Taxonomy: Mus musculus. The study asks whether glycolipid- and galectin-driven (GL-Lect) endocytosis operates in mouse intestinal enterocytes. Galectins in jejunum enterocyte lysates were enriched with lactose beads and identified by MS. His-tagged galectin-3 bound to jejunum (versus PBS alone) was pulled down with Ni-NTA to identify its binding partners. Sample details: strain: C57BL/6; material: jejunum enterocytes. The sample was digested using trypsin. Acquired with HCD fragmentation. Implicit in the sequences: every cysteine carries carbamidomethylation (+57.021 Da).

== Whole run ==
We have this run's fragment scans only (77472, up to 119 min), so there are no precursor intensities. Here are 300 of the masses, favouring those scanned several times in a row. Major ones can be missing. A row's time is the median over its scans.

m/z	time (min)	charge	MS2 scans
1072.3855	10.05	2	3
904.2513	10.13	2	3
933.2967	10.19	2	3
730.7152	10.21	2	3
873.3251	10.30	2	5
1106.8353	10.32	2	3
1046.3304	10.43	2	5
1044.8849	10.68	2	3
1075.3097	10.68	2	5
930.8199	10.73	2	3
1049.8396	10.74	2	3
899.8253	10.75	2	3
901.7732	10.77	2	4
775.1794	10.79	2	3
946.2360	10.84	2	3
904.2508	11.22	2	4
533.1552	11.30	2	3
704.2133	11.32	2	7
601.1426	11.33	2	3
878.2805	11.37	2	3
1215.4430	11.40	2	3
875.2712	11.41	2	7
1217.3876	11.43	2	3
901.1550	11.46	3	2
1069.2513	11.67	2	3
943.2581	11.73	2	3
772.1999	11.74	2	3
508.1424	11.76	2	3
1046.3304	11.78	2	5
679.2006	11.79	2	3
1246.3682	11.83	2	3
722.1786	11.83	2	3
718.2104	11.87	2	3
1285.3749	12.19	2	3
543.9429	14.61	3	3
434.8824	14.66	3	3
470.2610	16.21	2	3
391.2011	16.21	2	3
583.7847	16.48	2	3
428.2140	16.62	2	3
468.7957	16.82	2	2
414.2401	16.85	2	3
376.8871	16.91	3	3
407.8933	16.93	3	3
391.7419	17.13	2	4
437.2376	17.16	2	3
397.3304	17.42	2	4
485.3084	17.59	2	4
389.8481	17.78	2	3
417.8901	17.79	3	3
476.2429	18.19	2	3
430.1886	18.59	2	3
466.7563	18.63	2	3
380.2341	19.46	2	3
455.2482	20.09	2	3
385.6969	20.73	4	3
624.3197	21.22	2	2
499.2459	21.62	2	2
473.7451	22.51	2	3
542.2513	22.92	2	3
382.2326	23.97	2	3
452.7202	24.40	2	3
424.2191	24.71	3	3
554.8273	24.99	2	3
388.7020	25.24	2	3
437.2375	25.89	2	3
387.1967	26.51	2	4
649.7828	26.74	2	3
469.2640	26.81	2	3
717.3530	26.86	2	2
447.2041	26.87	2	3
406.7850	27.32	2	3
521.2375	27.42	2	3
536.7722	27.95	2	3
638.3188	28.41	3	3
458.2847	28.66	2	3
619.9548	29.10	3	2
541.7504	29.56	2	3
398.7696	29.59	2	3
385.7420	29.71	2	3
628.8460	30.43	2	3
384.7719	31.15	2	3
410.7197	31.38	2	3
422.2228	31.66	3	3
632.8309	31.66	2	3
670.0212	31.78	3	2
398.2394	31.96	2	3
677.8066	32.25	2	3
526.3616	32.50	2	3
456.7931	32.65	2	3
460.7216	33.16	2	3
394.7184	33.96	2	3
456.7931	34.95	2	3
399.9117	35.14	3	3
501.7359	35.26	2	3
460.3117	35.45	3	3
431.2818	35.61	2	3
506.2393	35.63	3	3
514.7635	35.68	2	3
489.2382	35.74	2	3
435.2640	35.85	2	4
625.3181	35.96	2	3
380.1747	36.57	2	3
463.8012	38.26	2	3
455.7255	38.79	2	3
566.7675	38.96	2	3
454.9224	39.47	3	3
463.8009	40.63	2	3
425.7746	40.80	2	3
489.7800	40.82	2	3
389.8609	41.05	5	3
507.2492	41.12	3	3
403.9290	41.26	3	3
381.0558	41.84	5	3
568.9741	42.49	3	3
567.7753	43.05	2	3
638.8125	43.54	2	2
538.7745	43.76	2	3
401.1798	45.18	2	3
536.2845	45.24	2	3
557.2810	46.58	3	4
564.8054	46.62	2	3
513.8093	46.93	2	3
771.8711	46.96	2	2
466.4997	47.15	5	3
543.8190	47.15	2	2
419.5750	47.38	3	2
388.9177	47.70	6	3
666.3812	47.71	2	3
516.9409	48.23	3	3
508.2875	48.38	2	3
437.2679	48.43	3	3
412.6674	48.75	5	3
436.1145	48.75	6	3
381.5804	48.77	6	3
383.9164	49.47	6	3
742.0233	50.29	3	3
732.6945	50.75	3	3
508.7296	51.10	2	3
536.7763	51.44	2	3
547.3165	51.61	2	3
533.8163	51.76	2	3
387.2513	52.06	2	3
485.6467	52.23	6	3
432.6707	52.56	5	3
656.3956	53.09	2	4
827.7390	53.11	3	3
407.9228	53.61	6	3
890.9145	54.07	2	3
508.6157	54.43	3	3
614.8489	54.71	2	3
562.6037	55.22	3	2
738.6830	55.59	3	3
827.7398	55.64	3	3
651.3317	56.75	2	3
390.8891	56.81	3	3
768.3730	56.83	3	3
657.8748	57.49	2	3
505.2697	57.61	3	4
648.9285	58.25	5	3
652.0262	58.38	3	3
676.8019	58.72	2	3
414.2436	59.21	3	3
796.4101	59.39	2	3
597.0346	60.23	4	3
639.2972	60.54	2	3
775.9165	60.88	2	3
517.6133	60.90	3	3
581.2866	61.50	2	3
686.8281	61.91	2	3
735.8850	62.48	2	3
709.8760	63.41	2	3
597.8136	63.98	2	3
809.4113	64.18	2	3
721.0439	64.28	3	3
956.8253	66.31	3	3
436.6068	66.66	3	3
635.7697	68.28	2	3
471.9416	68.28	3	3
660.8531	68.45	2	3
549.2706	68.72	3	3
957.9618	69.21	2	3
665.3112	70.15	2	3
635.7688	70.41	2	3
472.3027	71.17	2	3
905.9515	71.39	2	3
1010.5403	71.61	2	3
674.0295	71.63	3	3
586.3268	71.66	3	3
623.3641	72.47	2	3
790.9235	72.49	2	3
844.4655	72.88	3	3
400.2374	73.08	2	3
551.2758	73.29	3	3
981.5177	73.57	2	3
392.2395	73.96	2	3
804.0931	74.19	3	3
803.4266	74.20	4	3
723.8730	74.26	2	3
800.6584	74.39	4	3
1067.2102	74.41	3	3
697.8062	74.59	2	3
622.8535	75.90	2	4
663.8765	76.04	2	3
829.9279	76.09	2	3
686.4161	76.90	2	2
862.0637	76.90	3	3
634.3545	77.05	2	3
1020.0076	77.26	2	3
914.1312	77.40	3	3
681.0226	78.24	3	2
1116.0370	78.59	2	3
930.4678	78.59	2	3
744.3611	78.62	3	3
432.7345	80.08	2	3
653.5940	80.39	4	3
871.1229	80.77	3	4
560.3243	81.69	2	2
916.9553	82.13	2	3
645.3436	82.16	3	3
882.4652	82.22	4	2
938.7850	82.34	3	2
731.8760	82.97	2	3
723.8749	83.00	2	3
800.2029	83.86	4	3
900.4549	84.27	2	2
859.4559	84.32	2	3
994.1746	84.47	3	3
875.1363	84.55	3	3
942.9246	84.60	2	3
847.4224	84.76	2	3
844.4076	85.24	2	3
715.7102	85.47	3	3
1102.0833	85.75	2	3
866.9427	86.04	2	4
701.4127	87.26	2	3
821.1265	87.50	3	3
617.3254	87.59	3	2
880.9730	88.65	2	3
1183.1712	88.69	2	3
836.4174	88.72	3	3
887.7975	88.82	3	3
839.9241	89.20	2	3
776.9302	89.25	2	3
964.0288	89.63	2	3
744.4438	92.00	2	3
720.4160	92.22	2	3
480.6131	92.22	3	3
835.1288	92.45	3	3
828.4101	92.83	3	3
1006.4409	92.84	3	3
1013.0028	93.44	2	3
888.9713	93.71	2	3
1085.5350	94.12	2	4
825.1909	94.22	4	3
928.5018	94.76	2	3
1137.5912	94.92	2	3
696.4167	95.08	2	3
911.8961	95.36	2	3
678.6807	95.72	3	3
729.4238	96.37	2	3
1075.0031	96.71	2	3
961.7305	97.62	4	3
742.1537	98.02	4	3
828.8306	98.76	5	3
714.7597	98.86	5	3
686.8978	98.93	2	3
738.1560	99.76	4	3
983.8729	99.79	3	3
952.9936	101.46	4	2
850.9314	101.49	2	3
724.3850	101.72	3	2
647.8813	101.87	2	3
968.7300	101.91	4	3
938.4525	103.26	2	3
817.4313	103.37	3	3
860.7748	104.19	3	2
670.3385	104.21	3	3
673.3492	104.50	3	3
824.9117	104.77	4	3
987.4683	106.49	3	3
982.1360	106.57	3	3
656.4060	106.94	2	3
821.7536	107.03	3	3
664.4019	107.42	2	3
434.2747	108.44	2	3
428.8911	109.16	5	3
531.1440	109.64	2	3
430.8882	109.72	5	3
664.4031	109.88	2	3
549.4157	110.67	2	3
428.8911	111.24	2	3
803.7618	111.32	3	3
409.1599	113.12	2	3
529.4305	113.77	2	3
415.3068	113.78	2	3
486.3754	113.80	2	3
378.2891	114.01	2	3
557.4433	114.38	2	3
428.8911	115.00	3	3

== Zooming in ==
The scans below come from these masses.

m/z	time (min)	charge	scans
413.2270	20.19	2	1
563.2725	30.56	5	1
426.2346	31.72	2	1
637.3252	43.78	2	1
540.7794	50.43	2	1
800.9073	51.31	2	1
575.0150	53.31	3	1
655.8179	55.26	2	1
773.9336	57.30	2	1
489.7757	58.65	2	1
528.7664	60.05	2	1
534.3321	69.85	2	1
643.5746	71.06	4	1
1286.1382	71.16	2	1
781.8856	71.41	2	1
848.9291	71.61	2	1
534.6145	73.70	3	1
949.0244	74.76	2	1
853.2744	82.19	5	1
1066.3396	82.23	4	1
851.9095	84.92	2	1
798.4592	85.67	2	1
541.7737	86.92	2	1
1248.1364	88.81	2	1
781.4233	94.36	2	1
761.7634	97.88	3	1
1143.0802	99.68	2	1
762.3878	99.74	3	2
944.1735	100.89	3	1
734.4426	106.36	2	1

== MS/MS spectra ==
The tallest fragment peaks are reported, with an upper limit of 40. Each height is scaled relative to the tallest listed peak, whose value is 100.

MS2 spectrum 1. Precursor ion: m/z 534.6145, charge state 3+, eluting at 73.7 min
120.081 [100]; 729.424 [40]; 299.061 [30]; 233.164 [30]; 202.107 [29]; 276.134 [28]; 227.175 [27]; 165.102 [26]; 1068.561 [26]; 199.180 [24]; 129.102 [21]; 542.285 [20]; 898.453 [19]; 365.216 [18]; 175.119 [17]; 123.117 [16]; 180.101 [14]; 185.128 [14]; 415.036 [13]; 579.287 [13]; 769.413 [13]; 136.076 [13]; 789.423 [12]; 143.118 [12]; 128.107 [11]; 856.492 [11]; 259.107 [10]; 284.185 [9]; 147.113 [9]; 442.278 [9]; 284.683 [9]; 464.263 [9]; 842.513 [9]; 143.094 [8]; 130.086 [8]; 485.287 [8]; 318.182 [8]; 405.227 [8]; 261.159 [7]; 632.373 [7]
Explained peaks: b2 (227.175), a2 (199.180), y1-H2O (129.102), b5 (542.285), b8 (898.453), b7 (769.413), y1 (147.113), y1-NH3 (130.086)
Candidate peptides:
#1 LLEEGNIEEAEVQK at M+1	55%

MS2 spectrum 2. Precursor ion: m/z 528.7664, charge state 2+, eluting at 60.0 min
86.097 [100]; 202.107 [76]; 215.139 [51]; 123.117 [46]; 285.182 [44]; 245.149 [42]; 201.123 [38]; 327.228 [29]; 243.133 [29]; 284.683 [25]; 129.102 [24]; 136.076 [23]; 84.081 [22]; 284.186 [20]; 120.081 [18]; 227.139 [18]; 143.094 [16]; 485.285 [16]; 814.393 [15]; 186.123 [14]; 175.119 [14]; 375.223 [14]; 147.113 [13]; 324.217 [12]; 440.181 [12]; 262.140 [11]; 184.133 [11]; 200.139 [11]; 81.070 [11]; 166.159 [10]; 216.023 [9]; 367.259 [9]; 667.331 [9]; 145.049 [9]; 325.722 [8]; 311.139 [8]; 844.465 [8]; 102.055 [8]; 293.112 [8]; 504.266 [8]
Explained peaks: imm. L/I (86.097), a2 (215.139), b2 (243.133), y1-H2O (129.102), imm. Y (136.076), imm. K-NH3 (84.081), imm. F (120.081), y6 (814.393), y3 (375.223), y1 (147.113), internal EFY (440.181), y2 (262.140), y5 (667.331), imm. E (102.055), y4 (504.266)
Candidate peptides:
#1 IEFYELDK	99%

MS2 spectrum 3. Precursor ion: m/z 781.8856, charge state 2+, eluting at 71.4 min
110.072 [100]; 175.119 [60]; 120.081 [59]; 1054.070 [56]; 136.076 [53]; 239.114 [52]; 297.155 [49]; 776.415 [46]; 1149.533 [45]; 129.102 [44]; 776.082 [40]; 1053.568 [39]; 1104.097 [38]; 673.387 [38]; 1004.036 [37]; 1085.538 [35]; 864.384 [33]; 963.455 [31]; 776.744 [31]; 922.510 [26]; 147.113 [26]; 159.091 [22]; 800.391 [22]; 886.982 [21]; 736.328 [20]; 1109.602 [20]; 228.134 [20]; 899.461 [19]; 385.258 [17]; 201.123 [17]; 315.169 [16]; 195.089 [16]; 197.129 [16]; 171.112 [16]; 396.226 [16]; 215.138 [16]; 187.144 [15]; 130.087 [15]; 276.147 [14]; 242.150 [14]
Explained peaks: y1 (175.119), b4-H2O (297.155), y9 (1149.533), y9-CH4SO (1085.538), y7 (864.384), y8 (963.455), imm. W (159.091), y7-CH4SO (800.391), y6 (736.328), b3 (228.134), y8-CH4SO (899.461), b4 (315.169), b5-H2O (396.226)
Candidate peptides:
#1 AGVSVWVQAVEM(+15.99)DR	99%

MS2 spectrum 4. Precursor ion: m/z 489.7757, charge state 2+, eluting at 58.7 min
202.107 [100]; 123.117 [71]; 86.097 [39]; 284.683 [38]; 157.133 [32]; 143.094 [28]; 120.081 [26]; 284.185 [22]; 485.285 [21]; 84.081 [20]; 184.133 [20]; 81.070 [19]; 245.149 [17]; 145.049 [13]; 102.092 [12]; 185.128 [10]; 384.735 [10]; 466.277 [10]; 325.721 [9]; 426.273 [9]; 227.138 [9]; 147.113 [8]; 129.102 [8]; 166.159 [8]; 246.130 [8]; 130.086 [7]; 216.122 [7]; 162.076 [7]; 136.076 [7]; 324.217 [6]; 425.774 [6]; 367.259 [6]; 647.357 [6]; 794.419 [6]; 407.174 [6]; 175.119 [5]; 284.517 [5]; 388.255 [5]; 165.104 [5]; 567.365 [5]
Explained peaks: imm. L/I (86.097), a2 (157.133), imm. F (120.081), imm. K-NH3 (84.081), b2 (185.128), y1 (147.113), y1-H2O (129.102), y1-NH3 (130.086), y5 (647.357), y6 (794.419), internal FCV (407.174), y3 (388.255)
Candidate peptides:
#1 ALFCVLQK	98%

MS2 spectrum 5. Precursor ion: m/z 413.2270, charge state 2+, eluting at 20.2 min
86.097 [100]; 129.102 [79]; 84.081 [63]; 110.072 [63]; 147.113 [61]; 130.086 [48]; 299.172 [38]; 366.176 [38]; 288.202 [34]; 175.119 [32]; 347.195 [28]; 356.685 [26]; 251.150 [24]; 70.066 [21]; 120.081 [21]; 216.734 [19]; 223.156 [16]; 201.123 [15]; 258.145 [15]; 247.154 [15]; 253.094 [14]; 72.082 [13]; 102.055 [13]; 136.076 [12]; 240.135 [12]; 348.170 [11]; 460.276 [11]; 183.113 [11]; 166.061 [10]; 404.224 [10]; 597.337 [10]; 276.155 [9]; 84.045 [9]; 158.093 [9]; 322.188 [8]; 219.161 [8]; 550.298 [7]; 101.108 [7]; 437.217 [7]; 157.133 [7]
Explained peaks: imm. L/I (86.097), y1-H2O (129.102), imm. K-NH3 (84.081), imm. H (110.072), y1 (147.113), y1-NH3 (130.086), y5^2+ (299.172), b3 (366.176), y3 (347.195), y6^2+ (356.685), internal HL (251.150), internal HL-CO (223.156), a2 (201.123), y2-H2O (258.145), internal DH (253.094), imm. E (102.055), b4^2+ (240.135), b3-H2O (348.170), y4 (460.276), parent-H2O^2+ (404.224), y5 (597.337), y2 (276.155), imm. E-H2O (84.045), internal HLA (322.188), b5 (550.298), imm. K (101.108), internal DHLA (437.217)
Candidate peptides:
#1 LDHLAEK	99%

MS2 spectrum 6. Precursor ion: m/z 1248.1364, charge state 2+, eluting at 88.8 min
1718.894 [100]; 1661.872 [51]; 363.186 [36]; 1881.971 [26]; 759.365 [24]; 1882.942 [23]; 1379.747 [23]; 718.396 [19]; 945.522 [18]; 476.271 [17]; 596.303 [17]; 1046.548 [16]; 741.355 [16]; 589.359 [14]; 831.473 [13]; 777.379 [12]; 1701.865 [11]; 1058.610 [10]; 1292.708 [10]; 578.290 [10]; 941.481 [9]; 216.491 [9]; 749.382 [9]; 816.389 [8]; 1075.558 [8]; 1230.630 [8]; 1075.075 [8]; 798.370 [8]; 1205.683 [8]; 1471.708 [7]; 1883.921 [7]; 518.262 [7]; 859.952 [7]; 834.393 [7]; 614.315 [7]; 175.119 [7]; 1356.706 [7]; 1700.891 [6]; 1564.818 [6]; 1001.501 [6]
Explained peaks: y16 (1718.894), y15 (1661.872), y3 (363.186), y17 (1881.971), b8-H2O (759.365), y12 (1379.747), y6 (718.396), y8 (945.522), y4 (476.271), b7-H2O (596.303), y19^2+ (1046.548), y5 (589.359), y7 (831.473), b8 (777.379), y16-NH3 (1701.865), y9 (1058.610), y11 (1292.708), y17^2+ (941.481), a8 (749.382), b9-H2O (816.389), y20^2+ (1075.075), y10 (1205.683), y16^2+ (859.952), b9 (834.393), b7 (614.315), y16-H2O (1700.891), y14 (1564.818)
Candidate peptides:
#1 GTTSGPLYGPGQSSFLNIELISEK	99%

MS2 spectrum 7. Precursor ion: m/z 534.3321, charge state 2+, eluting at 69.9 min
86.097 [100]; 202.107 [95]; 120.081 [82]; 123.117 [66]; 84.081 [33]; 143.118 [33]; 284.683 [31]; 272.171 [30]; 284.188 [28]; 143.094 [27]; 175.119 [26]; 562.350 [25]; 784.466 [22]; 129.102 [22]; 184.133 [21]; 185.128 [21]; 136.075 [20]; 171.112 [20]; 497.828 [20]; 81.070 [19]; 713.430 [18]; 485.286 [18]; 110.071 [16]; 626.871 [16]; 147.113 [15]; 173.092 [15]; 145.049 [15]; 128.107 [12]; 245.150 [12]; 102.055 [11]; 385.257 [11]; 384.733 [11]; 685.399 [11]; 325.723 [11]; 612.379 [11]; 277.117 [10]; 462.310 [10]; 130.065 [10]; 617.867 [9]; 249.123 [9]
Explained peaks: imm. L/I (86.097), a2 (143.118), y2 (272.171), y1 (175.119), y7 (784.466), b2 (171.112), y6 (713.430), y3 (385.257), y5 (612.379)
Candidate peptides:
#1 GLLATNLLPR	99%

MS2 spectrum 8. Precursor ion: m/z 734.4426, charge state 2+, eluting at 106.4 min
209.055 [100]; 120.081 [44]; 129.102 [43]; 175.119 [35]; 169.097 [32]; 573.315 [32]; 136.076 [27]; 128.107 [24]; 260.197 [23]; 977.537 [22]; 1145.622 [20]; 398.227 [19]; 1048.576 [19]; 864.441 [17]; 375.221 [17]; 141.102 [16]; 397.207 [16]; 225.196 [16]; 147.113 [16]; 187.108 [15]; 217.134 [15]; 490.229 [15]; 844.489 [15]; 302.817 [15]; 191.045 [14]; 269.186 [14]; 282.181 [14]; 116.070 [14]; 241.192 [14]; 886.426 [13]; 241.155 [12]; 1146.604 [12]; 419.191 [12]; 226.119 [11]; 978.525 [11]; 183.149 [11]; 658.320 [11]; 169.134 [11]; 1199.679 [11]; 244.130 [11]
Explained peaks: y1 (175.119), a1 (128.107), b3 (398.227), y7 (844.489), b2 (269.186), a2 (241.192)
Candidate peptides:
#1 (+42.01)-LLELILLDQTVR	35%

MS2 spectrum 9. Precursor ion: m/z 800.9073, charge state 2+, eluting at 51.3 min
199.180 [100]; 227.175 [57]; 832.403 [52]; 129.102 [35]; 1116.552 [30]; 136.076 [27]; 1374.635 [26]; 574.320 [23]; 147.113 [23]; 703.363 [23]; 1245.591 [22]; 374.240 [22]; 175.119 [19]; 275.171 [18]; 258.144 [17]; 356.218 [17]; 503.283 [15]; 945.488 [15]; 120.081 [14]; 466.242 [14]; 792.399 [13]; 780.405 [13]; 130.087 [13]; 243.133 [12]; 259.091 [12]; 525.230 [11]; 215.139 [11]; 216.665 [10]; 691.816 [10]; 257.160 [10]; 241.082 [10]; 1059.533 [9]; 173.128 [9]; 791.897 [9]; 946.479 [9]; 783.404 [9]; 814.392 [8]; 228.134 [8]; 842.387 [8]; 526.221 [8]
Explained peaks: a2 (199.180), b2 (227.175), y7 (832.403), y1-H2O (129.102), y10 (1116.552), y12 (1374.635), y5 (574.320), y1 (147.113), y6 (703.363), y11 (1245.591), y3 (374.240), y2 (275.171), y2-NH3 (258.144), b3 (356.218), y4 (503.283), y8 (945.488), parent-NH3^2+ (792.399), y1-NH3 (130.087), internal LE (243.133), internal EE (259.091), internal LE-CO (215.139), y2-H2O (257.160), internal EE-H2O (241.082), y9 (1059.533), parent-H2O^2+ (791.897), y7-H2O (814.392), internal NI (228.134)
Candidate peptides:
#1 LLEEGNIEEAEVQK	99%

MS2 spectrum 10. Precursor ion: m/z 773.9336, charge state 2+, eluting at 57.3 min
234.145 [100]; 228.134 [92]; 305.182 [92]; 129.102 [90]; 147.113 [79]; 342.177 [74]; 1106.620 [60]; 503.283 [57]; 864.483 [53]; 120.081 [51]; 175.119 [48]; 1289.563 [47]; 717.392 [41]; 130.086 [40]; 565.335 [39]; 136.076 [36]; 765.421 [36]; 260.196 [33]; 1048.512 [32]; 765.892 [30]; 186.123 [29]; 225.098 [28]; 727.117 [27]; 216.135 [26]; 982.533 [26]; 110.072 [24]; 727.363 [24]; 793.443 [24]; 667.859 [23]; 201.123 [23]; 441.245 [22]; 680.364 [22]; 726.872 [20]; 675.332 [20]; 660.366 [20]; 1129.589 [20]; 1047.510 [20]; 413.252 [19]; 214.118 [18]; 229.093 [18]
Explained peaks: y2 (234.145), b2 (228.134), y3 (305.182), y1-H2O (129.102), y1 (147.113), b3 (342.177), y10 (1106.620), y8 (864.483), imm. F (120.081), y13^2+ (717.392), y1-NH3 (130.086), y5 (565.335), parent-NH3^2+ (765.421), internal NV-CO (186.123), y2-H2O (216.135), b9 (982.533), y7 (793.443), b4 (441.245), y6 (680.364), y12^2+ (660.366), a4 (413.252), internal NV (214.118), internal NN (229.093)
Candidate peptides:
#1 INNVNKALDFIASK	99%

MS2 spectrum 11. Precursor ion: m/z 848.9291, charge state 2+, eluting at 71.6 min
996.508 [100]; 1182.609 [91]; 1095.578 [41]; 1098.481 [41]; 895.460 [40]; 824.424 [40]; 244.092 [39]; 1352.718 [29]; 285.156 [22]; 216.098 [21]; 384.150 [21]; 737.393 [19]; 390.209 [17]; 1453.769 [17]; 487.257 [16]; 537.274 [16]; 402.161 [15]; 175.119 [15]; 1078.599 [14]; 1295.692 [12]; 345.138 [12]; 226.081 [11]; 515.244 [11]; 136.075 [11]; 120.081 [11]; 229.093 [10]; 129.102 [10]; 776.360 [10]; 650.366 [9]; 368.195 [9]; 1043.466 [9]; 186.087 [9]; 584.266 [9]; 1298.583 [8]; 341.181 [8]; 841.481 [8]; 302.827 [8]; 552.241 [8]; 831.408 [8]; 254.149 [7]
Explained peaks: y10 (996.508), y12 (1182.609), y11 (1095.578), y9 (895.460), y8 (824.424), b2 (244.092), y14 (1352.718), a2 (216.098), b4-H2O (384.150), y7 (737.393), y4 (390.209), y15 (1453.769), y5 (537.274), b4 (402.161), y1 (175.119), y13 (1295.692), b3 (345.138), b2-H2O (226.081), b5 (515.244), imm. F (120.081), y6 (650.366), b6-H2O (584.266)
Candidate peptides:
#1 NETGLSVTASSLFTGGR	99%

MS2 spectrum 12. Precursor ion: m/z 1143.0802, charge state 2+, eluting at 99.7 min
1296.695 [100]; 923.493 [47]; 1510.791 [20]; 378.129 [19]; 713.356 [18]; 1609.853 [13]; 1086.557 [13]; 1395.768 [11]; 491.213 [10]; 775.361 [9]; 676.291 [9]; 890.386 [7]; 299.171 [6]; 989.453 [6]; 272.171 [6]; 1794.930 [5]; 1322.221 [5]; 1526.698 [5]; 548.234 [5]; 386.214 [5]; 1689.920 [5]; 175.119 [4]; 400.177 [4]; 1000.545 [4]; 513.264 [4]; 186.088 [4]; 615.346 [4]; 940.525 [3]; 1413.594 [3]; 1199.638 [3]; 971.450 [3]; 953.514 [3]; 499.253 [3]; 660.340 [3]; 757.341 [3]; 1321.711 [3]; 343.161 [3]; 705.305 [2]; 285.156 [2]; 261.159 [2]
Explained peaks: y11 (1296.695), y8 (923.493), y13 (1510.791), b3 (378.129), y6 (713.356), y14 (1609.853), y9 (1086.557), y12 (1395.768), b4 (491.213), b7 (775.361), b6 (676.291), b8 (890.386), internal LGQ (299.171), b9 (989.453), y2 (272.171), y16 (1794.930), b5 (548.234), y3 (386.214), y1 (175.119), internal GQ (186.088), y10 (1199.638), b9-H2O (971.450), internal QVD (343.161), internal GQV (285.156), internal FL (261.159)
Candidate peptides:
#1 DDFLGQVDVPLYPLPTENPR	99%

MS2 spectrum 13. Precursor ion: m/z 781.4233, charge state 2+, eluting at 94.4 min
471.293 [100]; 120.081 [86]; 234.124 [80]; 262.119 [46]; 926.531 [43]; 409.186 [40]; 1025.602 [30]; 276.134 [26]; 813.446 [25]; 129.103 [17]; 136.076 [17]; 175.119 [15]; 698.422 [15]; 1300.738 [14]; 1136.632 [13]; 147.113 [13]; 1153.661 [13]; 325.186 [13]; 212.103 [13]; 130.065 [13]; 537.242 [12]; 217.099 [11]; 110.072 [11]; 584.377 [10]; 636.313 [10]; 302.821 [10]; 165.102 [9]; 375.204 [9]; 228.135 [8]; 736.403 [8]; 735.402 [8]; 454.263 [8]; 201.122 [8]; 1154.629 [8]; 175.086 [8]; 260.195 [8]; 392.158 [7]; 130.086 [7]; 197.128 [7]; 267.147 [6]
Explained peaks: y4 (471.293), imm. F (120.081), a2 (234.124), b2 (262.119), y8 (926.531), b3 (409.186), y9 (1025.602), internal FQ (276.134), y7 (813.446), y1-H2O (129.103), y6 (698.422), y11 (1300.738), y10-NH3 (1136.632), y1 (147.113), y10 (1153.661), internal NLP (325.186), internal PN (212.103), b4 (537.242), y5 (584.377), b5 (636.313), internal FQV (375.204), internal QV (228.135), y4-NH3 (454.263), y2 (260.195), b3-NH3 (392.158), y1-NH3 (130.086)
Candidate peptides:
#1 NFFQVLDNLPNLK	99%

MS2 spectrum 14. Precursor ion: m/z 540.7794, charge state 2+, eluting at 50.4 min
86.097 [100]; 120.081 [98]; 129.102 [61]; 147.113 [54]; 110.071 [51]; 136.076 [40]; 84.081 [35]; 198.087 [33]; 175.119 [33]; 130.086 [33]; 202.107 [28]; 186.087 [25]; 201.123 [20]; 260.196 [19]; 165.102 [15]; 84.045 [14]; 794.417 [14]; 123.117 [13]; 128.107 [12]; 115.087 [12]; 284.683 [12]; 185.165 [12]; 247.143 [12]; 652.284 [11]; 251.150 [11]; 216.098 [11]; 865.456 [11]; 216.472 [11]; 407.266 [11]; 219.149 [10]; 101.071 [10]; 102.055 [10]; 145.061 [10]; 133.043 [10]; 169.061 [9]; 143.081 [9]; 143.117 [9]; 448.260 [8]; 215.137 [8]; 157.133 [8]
Explained peaks: imm. L/I (86.097), imm. F (120.081), y1-H2O (129.102), y1 (147.113), imm. K-NH3 (84.081), b3-H2O (198.087), y1-NH3 (130.086), y2 (260.196), y6 (794.417), internal AA-CO (115.087), b3 (216.098), y7 (865.456), y3 (407.266), b2 (145.061), imm. C(cam) (133.043), internal AA (143.081)
Candidate peptides:
#1 GSAACNLFLK	99%

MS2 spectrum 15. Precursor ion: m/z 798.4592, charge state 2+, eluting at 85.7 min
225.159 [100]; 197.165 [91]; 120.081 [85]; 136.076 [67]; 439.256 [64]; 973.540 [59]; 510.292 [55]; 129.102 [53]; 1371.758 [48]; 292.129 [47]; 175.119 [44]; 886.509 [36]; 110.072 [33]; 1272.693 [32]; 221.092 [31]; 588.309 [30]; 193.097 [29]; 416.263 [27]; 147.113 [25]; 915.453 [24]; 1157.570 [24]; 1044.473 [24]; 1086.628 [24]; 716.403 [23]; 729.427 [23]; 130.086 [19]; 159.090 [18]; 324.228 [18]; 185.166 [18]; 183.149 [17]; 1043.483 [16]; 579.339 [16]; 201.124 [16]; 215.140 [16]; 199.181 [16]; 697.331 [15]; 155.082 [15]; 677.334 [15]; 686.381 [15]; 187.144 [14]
Explained peaks: b2 (225.159), a2 (197.165), b4 (439.256), y10 (973.540), b5 (510.292), y14 (1371.758), y1 (175.119), y9 (886.509), y13 (1272.693), y6 (588.309), y4 (416.263), y11 (1086.628), y7 (716.403), b3 (324.228), y12^2+ (579.339), internal LS (201.124), y14^2+ (686.381)
Candidate peptides:
#1 (+26.02)-VVVDALSGLKGDLAGR	85%

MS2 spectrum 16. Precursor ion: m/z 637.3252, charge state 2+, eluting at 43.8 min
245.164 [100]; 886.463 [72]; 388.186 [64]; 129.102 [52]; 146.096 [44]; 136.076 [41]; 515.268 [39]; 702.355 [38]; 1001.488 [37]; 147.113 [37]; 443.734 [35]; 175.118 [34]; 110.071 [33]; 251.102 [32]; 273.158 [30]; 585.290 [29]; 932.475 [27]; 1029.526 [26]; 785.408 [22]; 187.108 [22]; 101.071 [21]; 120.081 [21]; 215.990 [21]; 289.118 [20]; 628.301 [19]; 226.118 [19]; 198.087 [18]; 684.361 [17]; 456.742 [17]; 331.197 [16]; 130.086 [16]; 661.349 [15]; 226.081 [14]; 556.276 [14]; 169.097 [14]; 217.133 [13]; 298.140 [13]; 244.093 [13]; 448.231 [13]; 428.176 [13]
Explained peaks: a2 (245.164), y8 (886.463), b3 (388.186), y1-H2O (129.102), y9 (1001.488), y1 (147.113), y8^2+ (443.734), b2 (273.158), imm. Q (101.071), imm. F (120.081), y3 (331.197), y1-NH3 (130.086), y6 (661.349), internal DPQS (428.176)
Candidate peptides:
#1 (+26.02)-VFDPQSDKPSK	85%

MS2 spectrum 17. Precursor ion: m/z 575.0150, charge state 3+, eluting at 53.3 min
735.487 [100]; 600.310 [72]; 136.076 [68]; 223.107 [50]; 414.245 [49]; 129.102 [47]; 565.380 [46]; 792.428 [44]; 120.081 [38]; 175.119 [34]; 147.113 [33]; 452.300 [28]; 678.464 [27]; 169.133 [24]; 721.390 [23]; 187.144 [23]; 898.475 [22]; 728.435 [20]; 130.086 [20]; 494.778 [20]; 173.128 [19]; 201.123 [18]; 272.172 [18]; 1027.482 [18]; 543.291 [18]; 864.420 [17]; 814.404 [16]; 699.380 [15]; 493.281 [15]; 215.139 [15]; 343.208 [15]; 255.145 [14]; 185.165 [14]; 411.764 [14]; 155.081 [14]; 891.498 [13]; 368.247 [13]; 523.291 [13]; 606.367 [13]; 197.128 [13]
Explained peaks: b7 (735.487), y1-H2O (129.102), b5 (565.380), y7 (792.428), y1 (147.113), b4 (452.300), b6 (678.464), y6 (721.390), y1-NH3 (130.086), y9^2+ (494.778), y4 (493.281), y8 (891.498), b7^2+ (368.247), y10^2+ (523.291), y5 (606.367)
Candidate peptides:
#1 RPVVILGPVADIAM(+15.99)KK	99%
Likely co-fragmented peptide: KHPDADSLYVEEVDVGEAAPR/4 at m/z 575.03, with y1 (175.119), y2 (272.172), y3 (343.208), y4 (414.245), y5 (543.291), y6 (600.310), y7 (699.380), y8 (814.404), b8 (864.420), b9 (1027.482)

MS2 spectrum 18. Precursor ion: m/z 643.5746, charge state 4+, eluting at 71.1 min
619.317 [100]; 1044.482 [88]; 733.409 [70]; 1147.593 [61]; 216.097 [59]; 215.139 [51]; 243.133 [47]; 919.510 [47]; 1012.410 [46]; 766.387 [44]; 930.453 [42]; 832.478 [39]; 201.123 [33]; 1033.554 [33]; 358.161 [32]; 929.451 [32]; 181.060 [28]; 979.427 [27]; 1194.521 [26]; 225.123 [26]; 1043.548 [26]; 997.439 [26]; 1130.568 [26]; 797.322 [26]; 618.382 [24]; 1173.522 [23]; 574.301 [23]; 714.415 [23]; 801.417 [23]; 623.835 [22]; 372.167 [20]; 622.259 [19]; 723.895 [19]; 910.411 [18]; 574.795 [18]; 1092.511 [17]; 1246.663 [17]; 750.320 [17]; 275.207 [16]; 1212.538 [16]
Explained peaks: y6 (733.409), y10 (1147.593), b2 (216.097), internal TL (215.139), y8 (919.510), b8 (1012.410), y7 (832.478), internal LS (201.123), y9 (1033.554), b10-H2O (1194.521), y10-NH3 (1130.568), y5 (618.382), y10^2+ (574.301), y11^2+ (623.835), internal YAH (372.167), y13^2+ (723.895), y11 (1246.663), b6 (750.320), y2 (275.207), b10 (1212.538)
Candidate peptides:
#1 SQYAHYFDLSLVNNSVDETLKK	99%

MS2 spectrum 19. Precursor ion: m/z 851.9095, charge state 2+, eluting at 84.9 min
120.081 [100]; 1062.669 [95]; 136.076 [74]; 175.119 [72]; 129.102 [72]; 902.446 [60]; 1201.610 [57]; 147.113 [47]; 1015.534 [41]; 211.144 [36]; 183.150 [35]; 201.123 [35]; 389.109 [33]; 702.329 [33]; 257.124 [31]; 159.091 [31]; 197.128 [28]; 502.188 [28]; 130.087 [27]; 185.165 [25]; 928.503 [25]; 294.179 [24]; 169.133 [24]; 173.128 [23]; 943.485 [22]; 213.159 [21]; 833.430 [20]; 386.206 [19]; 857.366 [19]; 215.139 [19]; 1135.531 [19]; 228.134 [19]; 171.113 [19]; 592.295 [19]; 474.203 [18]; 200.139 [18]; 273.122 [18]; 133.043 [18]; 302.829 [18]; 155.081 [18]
Explained peaks: -
Candidate peptides: no peptide assigned

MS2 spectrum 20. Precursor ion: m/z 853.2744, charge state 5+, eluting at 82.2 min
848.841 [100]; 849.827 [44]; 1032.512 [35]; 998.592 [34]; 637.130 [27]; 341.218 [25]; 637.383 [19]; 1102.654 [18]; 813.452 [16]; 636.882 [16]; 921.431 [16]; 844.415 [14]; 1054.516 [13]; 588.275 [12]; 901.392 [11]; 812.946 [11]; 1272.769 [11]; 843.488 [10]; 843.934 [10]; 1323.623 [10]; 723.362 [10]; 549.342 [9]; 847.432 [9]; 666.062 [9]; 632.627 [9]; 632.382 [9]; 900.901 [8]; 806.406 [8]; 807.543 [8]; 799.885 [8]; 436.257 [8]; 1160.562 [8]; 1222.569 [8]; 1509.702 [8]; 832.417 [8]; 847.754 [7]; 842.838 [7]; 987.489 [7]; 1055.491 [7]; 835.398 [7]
Explained peaks: y23^3+ (848.841), y18^2+ (998.592), y3 (341.218), b9 (921.431), internal PFGTGQ (588.275), y23^2+ (1272.769), b13 (1323.623), internal PPLQI (549.342), y18^3+ (666.062), b8 (806.406), y7 (807.543), internal QPLP (436.257), b12 (1222.569)
Candidate peptides:
#1 LSSSFGNLDPFGTGQPLPPLQIPQQSAQHSIVLPLKKPPK	60%

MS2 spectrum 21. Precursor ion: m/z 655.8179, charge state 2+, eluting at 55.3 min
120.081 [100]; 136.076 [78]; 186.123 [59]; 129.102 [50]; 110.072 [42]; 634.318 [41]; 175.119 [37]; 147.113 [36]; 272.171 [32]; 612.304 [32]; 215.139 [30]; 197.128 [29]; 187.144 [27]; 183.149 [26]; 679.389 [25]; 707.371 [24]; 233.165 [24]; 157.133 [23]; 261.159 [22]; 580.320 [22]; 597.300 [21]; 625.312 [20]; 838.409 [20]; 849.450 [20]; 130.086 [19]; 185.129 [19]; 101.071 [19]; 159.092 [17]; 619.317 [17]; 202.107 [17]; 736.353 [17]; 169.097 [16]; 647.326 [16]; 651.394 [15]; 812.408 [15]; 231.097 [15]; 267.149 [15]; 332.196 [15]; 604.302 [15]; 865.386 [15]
Explained peaks: imm. F (120.081), y1-H2O (129.102), y1 (147.113), b2 (215.139), b2-H2O (197.128), a2 (187.144), y6 (707.371), y7 (838.409), y1-NH3 (130.086), imm. Q (101.071)
Candidate peptides:
#1 ITEEMDGFLQK	90%

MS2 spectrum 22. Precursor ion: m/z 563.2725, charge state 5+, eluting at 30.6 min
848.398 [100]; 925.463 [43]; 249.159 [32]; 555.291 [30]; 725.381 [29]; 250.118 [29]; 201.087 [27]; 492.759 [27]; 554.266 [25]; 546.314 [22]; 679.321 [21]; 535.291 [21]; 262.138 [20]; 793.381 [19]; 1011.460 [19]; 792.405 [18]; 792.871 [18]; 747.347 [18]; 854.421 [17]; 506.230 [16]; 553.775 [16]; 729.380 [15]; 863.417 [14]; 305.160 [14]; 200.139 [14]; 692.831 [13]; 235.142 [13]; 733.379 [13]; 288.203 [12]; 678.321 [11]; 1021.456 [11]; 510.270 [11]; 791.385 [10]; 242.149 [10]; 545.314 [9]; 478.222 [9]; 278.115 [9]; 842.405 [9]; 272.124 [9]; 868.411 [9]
Explained peaks: y8^2+ (492.759), y13^2+ (792.871), a2 (235.142), y6-NH3 (733.379), y14^2+ (842.405)
Candidate peptides:
#1 VYM(+15.99)GHGGKPWVSDFNHPHYQAGRR	60%
Likely co-fragmented peptide: AEAESLYQSK/2 at m/z 563.27, with b2 (201.087), b3 (272.124), y6 (725.381), y7 (854.421), y8 (925.463)

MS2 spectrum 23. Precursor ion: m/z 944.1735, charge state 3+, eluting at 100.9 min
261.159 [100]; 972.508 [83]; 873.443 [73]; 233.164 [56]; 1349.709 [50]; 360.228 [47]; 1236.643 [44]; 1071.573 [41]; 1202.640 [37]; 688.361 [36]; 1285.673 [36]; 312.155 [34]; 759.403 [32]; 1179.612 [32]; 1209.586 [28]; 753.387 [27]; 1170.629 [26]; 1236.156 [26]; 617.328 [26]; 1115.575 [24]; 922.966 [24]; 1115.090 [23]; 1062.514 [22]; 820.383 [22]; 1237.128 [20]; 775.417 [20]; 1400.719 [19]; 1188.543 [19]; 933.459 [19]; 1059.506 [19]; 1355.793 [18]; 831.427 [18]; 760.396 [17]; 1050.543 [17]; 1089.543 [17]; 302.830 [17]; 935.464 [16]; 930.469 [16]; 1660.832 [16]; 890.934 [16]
Explained peaks: b2 (261.159), y9 (972.508), y8 (873.443), a2 (233.164), b11 (1349.709), b3 (360.228), y10 (1071.573), b10 (1202.640), y6 (688.361), y12 (1285.673), internal PVD (312.155), y7 (759.403), y21^2+ (1179.612), y11 (1170.629), y22^2+ (1236.156), y5 (617.328), y20^2+ (1115.090), y19^2+ (1050.543), b14 (1660.832)
Candidate peptides:
#1 LFVLEEDLSRFPVDVVVNAANENLK	99%

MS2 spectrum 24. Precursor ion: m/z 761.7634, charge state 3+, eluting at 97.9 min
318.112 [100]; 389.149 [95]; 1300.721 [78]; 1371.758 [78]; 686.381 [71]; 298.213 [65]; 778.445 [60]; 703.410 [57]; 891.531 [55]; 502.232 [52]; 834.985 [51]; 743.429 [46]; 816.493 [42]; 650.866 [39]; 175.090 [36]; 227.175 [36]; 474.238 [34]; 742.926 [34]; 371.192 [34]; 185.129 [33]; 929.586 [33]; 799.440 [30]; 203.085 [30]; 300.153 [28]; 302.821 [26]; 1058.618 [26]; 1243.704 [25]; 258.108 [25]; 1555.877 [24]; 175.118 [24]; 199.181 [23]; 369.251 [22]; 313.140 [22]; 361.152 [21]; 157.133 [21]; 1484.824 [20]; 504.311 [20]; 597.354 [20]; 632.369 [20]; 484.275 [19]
Explained peaks: b3 (318.112), b4 (389.149), y12 (1300.721), y13 (1371.758), y13^2+ (686.381), internal AII (298.213), y15^2+ (778.445), y6 (703.410), y17^2+ (891.531), b5 (502.232), y16^2+ (834.985), y14^2+ M+1 (743.429), y7 (816.493), y12^2+ (650.866), a2 (175.090), internal II (227.175), a5 (474.238), y14^2+ (742.926), internal QEL (371.192), internal AI (185.129), y8 (929.586), b8 (799.440), b2 (203.085), internal DAI (300.153), y9 (1058.618), y11 (1243.704), internal QE (258.108), y15 (1555.877), internal II-CO (199.181), internal LAIA (369.251), a4 (361.152), internal AI-CO (157.133), y4 (504.311), y5 (632.369), internal QELL (484.275)
Candidate peptides:
#1 MADAIILAIAGGQELLAQTQKK	99%

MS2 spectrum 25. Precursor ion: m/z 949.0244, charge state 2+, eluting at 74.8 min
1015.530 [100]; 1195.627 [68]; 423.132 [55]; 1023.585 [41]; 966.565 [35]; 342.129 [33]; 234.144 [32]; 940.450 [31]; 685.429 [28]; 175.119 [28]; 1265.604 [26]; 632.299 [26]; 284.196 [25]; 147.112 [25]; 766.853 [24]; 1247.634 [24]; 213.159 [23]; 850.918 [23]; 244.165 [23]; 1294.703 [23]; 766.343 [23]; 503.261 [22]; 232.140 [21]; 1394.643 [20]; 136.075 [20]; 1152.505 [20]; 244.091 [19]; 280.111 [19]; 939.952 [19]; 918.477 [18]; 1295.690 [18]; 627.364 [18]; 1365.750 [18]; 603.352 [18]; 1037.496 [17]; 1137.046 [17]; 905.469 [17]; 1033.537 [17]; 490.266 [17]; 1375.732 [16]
Explained peaks: y12 (1195.627), y10 (1023.585), y9 (966.565), y6 (685.429), b3 (284.196), y1 (147.112), b2 (213.159), y13 (1294.703), y14 (1365.750), b6 (603.352)
Candidate peptides:
#1 VLAFTAVGDGPPSPTIQVK	99%

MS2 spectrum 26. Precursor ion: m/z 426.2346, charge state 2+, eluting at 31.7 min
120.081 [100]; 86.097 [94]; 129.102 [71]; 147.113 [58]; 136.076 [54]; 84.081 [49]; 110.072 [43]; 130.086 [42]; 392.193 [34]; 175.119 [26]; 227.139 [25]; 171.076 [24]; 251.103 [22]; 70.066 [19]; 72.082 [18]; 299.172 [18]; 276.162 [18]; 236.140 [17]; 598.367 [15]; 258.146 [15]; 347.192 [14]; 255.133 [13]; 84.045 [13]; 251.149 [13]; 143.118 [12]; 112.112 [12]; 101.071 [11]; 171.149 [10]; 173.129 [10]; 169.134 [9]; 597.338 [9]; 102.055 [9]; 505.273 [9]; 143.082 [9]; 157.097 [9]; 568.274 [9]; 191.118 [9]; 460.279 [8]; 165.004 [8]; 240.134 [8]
Against scan 5, this peptide measures about 26.02 Da heavier. Shared peaks include that scan's y1, y3, y4, y5 and y5^2+. Shifted by that mass: scan 5's b3 to 392.193.
Explained peaks: imm. L/I (86.097), y1-H2O (129.102), y1 (147.113), imm. K-NH3 (84.081), imm. H (110.072), y1-NH3 (130.086), b3 (392.193), a2 (227.139), y5^2+ (299.172), y2-H2O (258.146), y3 (347.192), b2 (255.133), imm. E-H2O (84.045), internal HL (251.149), a1 (112.112), y5 (597.338), imm. E (102.055), b4 (505.273), y4 (460.279)
Candidate peptides:
#1 (+26.02)-LDHLAEK	90%

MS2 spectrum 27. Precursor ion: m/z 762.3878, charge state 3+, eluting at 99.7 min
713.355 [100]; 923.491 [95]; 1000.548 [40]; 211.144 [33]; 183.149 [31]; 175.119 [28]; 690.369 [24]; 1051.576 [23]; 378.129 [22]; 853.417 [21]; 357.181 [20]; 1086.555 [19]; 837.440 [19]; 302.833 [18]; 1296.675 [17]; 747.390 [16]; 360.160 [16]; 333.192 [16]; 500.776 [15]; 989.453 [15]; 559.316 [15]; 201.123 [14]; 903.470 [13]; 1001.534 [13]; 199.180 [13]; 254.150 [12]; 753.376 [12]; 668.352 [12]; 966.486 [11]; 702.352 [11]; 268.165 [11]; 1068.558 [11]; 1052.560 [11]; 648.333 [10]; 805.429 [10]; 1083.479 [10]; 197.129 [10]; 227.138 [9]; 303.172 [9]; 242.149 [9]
The same neutral mass as scan 12, at another charge and at about the same time. Recurring here: that scan's b3, b9, y1, y6, y8 and y9.
Explained peaks: y6 (713.355), y8 (923.491), internal PL (211.144), internal PL-CO (183.149), y1 (175.119), b3 (378.129), y6^2+ (357.181), y9 (1086.555), b9 (989.453), y14^2+ (805.429), internal VP (197.129)
Candidate peptides:
#1 DDFLGQVDVPLYPLPTENPR	90%

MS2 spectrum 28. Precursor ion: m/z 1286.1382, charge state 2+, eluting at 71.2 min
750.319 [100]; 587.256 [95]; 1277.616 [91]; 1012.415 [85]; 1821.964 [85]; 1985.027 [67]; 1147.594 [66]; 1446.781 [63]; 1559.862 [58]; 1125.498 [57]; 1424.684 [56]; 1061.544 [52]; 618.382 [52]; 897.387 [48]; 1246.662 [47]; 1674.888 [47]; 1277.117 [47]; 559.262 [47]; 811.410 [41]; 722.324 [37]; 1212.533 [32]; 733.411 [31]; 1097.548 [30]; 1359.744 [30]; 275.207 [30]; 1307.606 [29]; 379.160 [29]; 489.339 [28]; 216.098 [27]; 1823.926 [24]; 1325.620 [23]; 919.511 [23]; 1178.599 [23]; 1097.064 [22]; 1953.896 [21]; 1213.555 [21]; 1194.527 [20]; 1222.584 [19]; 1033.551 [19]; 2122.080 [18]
Same neutral mass as scan 18, in a different charge state and at about the same time. The peaks in common include scan 18's b10, y2, y5, y6, y8, y9, y10 and y11.
Explained peaks: b6 (750.319), b5 (587.256), parent-NH3^2+ (1277.616), b8 (1012.415), y16 (1821.964), y17 (1985.027), y10 (1147.594), y13 (1446.781), y14 (1559.862), b9 (1125.498), b12 (1424.684), y18^2+ (1061.544), y5 (618.382), b7 (897.387), y11 (1246.662), y15 (1674.888), a5 (559.262), a6 (722.324), b10 (1212.533), y6 (733.411), y12 (1359.744), y2 (275.207), b11-H2O (1307.606), b3 (379.160), y4 (489.339), b2 (216.098), b11 (1325.620), y8 (919.511), y20^2+ (1178.599), y19^2+ (1097.064), b17 (1953.896), b10-H2O (1194.527), y9 (1033.551), y18 (2122.080)
Candidate peptides:
#1 SQYAHYFDLSLVNNSVDETLKK	99%

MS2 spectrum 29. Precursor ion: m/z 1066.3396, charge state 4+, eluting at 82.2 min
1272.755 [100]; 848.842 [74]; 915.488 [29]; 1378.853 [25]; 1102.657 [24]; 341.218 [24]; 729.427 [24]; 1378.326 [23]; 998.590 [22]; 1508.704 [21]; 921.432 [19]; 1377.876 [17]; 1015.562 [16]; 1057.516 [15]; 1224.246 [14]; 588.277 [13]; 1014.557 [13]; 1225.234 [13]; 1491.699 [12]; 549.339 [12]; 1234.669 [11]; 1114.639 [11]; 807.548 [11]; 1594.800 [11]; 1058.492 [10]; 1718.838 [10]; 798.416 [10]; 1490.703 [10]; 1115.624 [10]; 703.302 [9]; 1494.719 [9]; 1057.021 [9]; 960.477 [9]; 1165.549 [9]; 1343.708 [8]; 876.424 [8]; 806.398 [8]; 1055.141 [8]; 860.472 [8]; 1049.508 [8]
Explained peaks: y23^2+ (1272.755), y23^3+ (848.842), y3 (341.218), y18^2+ (998.590), b15 (1508.704), b9 (921.432), y22^2+ (1224.246), internal PFGTGQ (588.277), b15-NH3 (1491.699), internal PPLQI (549.339), y31^3+ (1114.639), y7 (807.548), b17 (1718.838), b15-H2O (1490.703), b11 (1165.549), b8 (806.398), y19^2+ (1055.141)
Candidate peptides:
#1 LSSSFGNLDPFGTGQPLPPLQIPQQSAQHSIVLPLKKPPK	90%

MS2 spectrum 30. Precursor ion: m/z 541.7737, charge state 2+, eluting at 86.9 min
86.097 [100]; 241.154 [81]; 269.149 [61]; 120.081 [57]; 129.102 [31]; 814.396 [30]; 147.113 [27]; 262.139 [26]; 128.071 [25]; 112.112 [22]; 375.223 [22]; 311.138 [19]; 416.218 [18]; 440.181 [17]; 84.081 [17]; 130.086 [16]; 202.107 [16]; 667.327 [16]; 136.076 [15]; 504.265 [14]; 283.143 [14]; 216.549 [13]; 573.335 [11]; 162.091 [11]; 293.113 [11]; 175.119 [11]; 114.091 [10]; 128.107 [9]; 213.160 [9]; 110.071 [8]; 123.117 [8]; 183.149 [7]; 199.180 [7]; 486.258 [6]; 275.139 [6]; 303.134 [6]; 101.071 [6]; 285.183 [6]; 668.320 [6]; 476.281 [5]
Compared with scan 2, this peptide measures about 26.01 Da heavier. Recurring here: that scan's y1, y2, y3, y4, y5 and y6. Moved by the same mass: scan 2's b2 to 269.149.
Explained peaks: imm. L/I (86.097), a2 (241.154), b2 (269.149), imm. F (120.081), y1-H2O (129.102), y6 (814.396), y1 (147.113), y2 (262.139), a1 (112.112), y3 (375.223), internal FY (311.138), b3 (416.218), internal EFY (440.181), imm. K-NH3 (84.081), y1-NH3 (130.086), y5 (667.327), imm. Y (136.076), y4 (504.265), internal FY-CO (283.143), internal YE (293.113), y4-H2O (486.258)
Candidate peptides:
#1 (+26.02)-IEFYELDK	90%

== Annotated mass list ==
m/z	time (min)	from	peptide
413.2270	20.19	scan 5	LDHLAEK
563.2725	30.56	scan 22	VYM(+15.99)GHGGKPWVSDFNHPHYQAGRR (uncertain)
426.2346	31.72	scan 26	(+26.02)-LDHLAEK
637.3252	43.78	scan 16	(+26.02)-VFDPQSDKPSK
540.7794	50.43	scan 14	GSAACNLFLK
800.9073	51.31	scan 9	LLEEGNIEEAEVQK
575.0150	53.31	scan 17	RPVVILGPVADIAM(+15.99)KK
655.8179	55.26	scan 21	ITEEMDGFLQK
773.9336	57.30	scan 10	INNVNKALDFIASK
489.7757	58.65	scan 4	ALFCVLQK
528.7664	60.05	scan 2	IEFYELDK
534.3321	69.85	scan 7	GLLATNLLPR
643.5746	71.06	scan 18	SQYAHYFDLSLVNNSVDETLKK
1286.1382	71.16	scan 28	SQYAHYFDLSLVNNSVDETLKK
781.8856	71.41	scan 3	AGVSVWVQAVEM(+15.99)DR
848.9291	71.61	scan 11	NETGLSVTASSLFTGGR
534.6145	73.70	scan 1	LLEEGNIEEAEVQK at M+1 (uncertain)
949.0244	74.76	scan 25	VLAFTAVGDGPPSPTIQVK
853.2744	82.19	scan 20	LSSSFGNLDPFGTGQPLPPLQIPQQSAQHSIVLPLKKPPK (uncertain)
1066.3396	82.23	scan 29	LSSSFGNLDPFGTGQPLPPLQIPQQSAQHSIVLPLKKPPK
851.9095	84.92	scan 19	not assigned
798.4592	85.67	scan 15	(+26.02)-VVVDALSGLKGDLAGR
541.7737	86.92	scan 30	(+26.02)-IEFYELDK
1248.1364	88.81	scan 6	GTTSGPLYGPGQSSFLNIELISEK
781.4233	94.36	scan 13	NFFQVLDNLPNLK
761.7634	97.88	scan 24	MADAIILAIAGGQELLAQTQKK
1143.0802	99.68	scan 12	DDFLGQVDVPLYPLPTENPR
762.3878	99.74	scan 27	DDFLGQVDVPLYPLPTENPR
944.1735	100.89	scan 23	LFVLEEDLSRFPVDVVVNAANENLK
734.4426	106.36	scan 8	(+42.01)-LLELILLDQTVR (only a guess)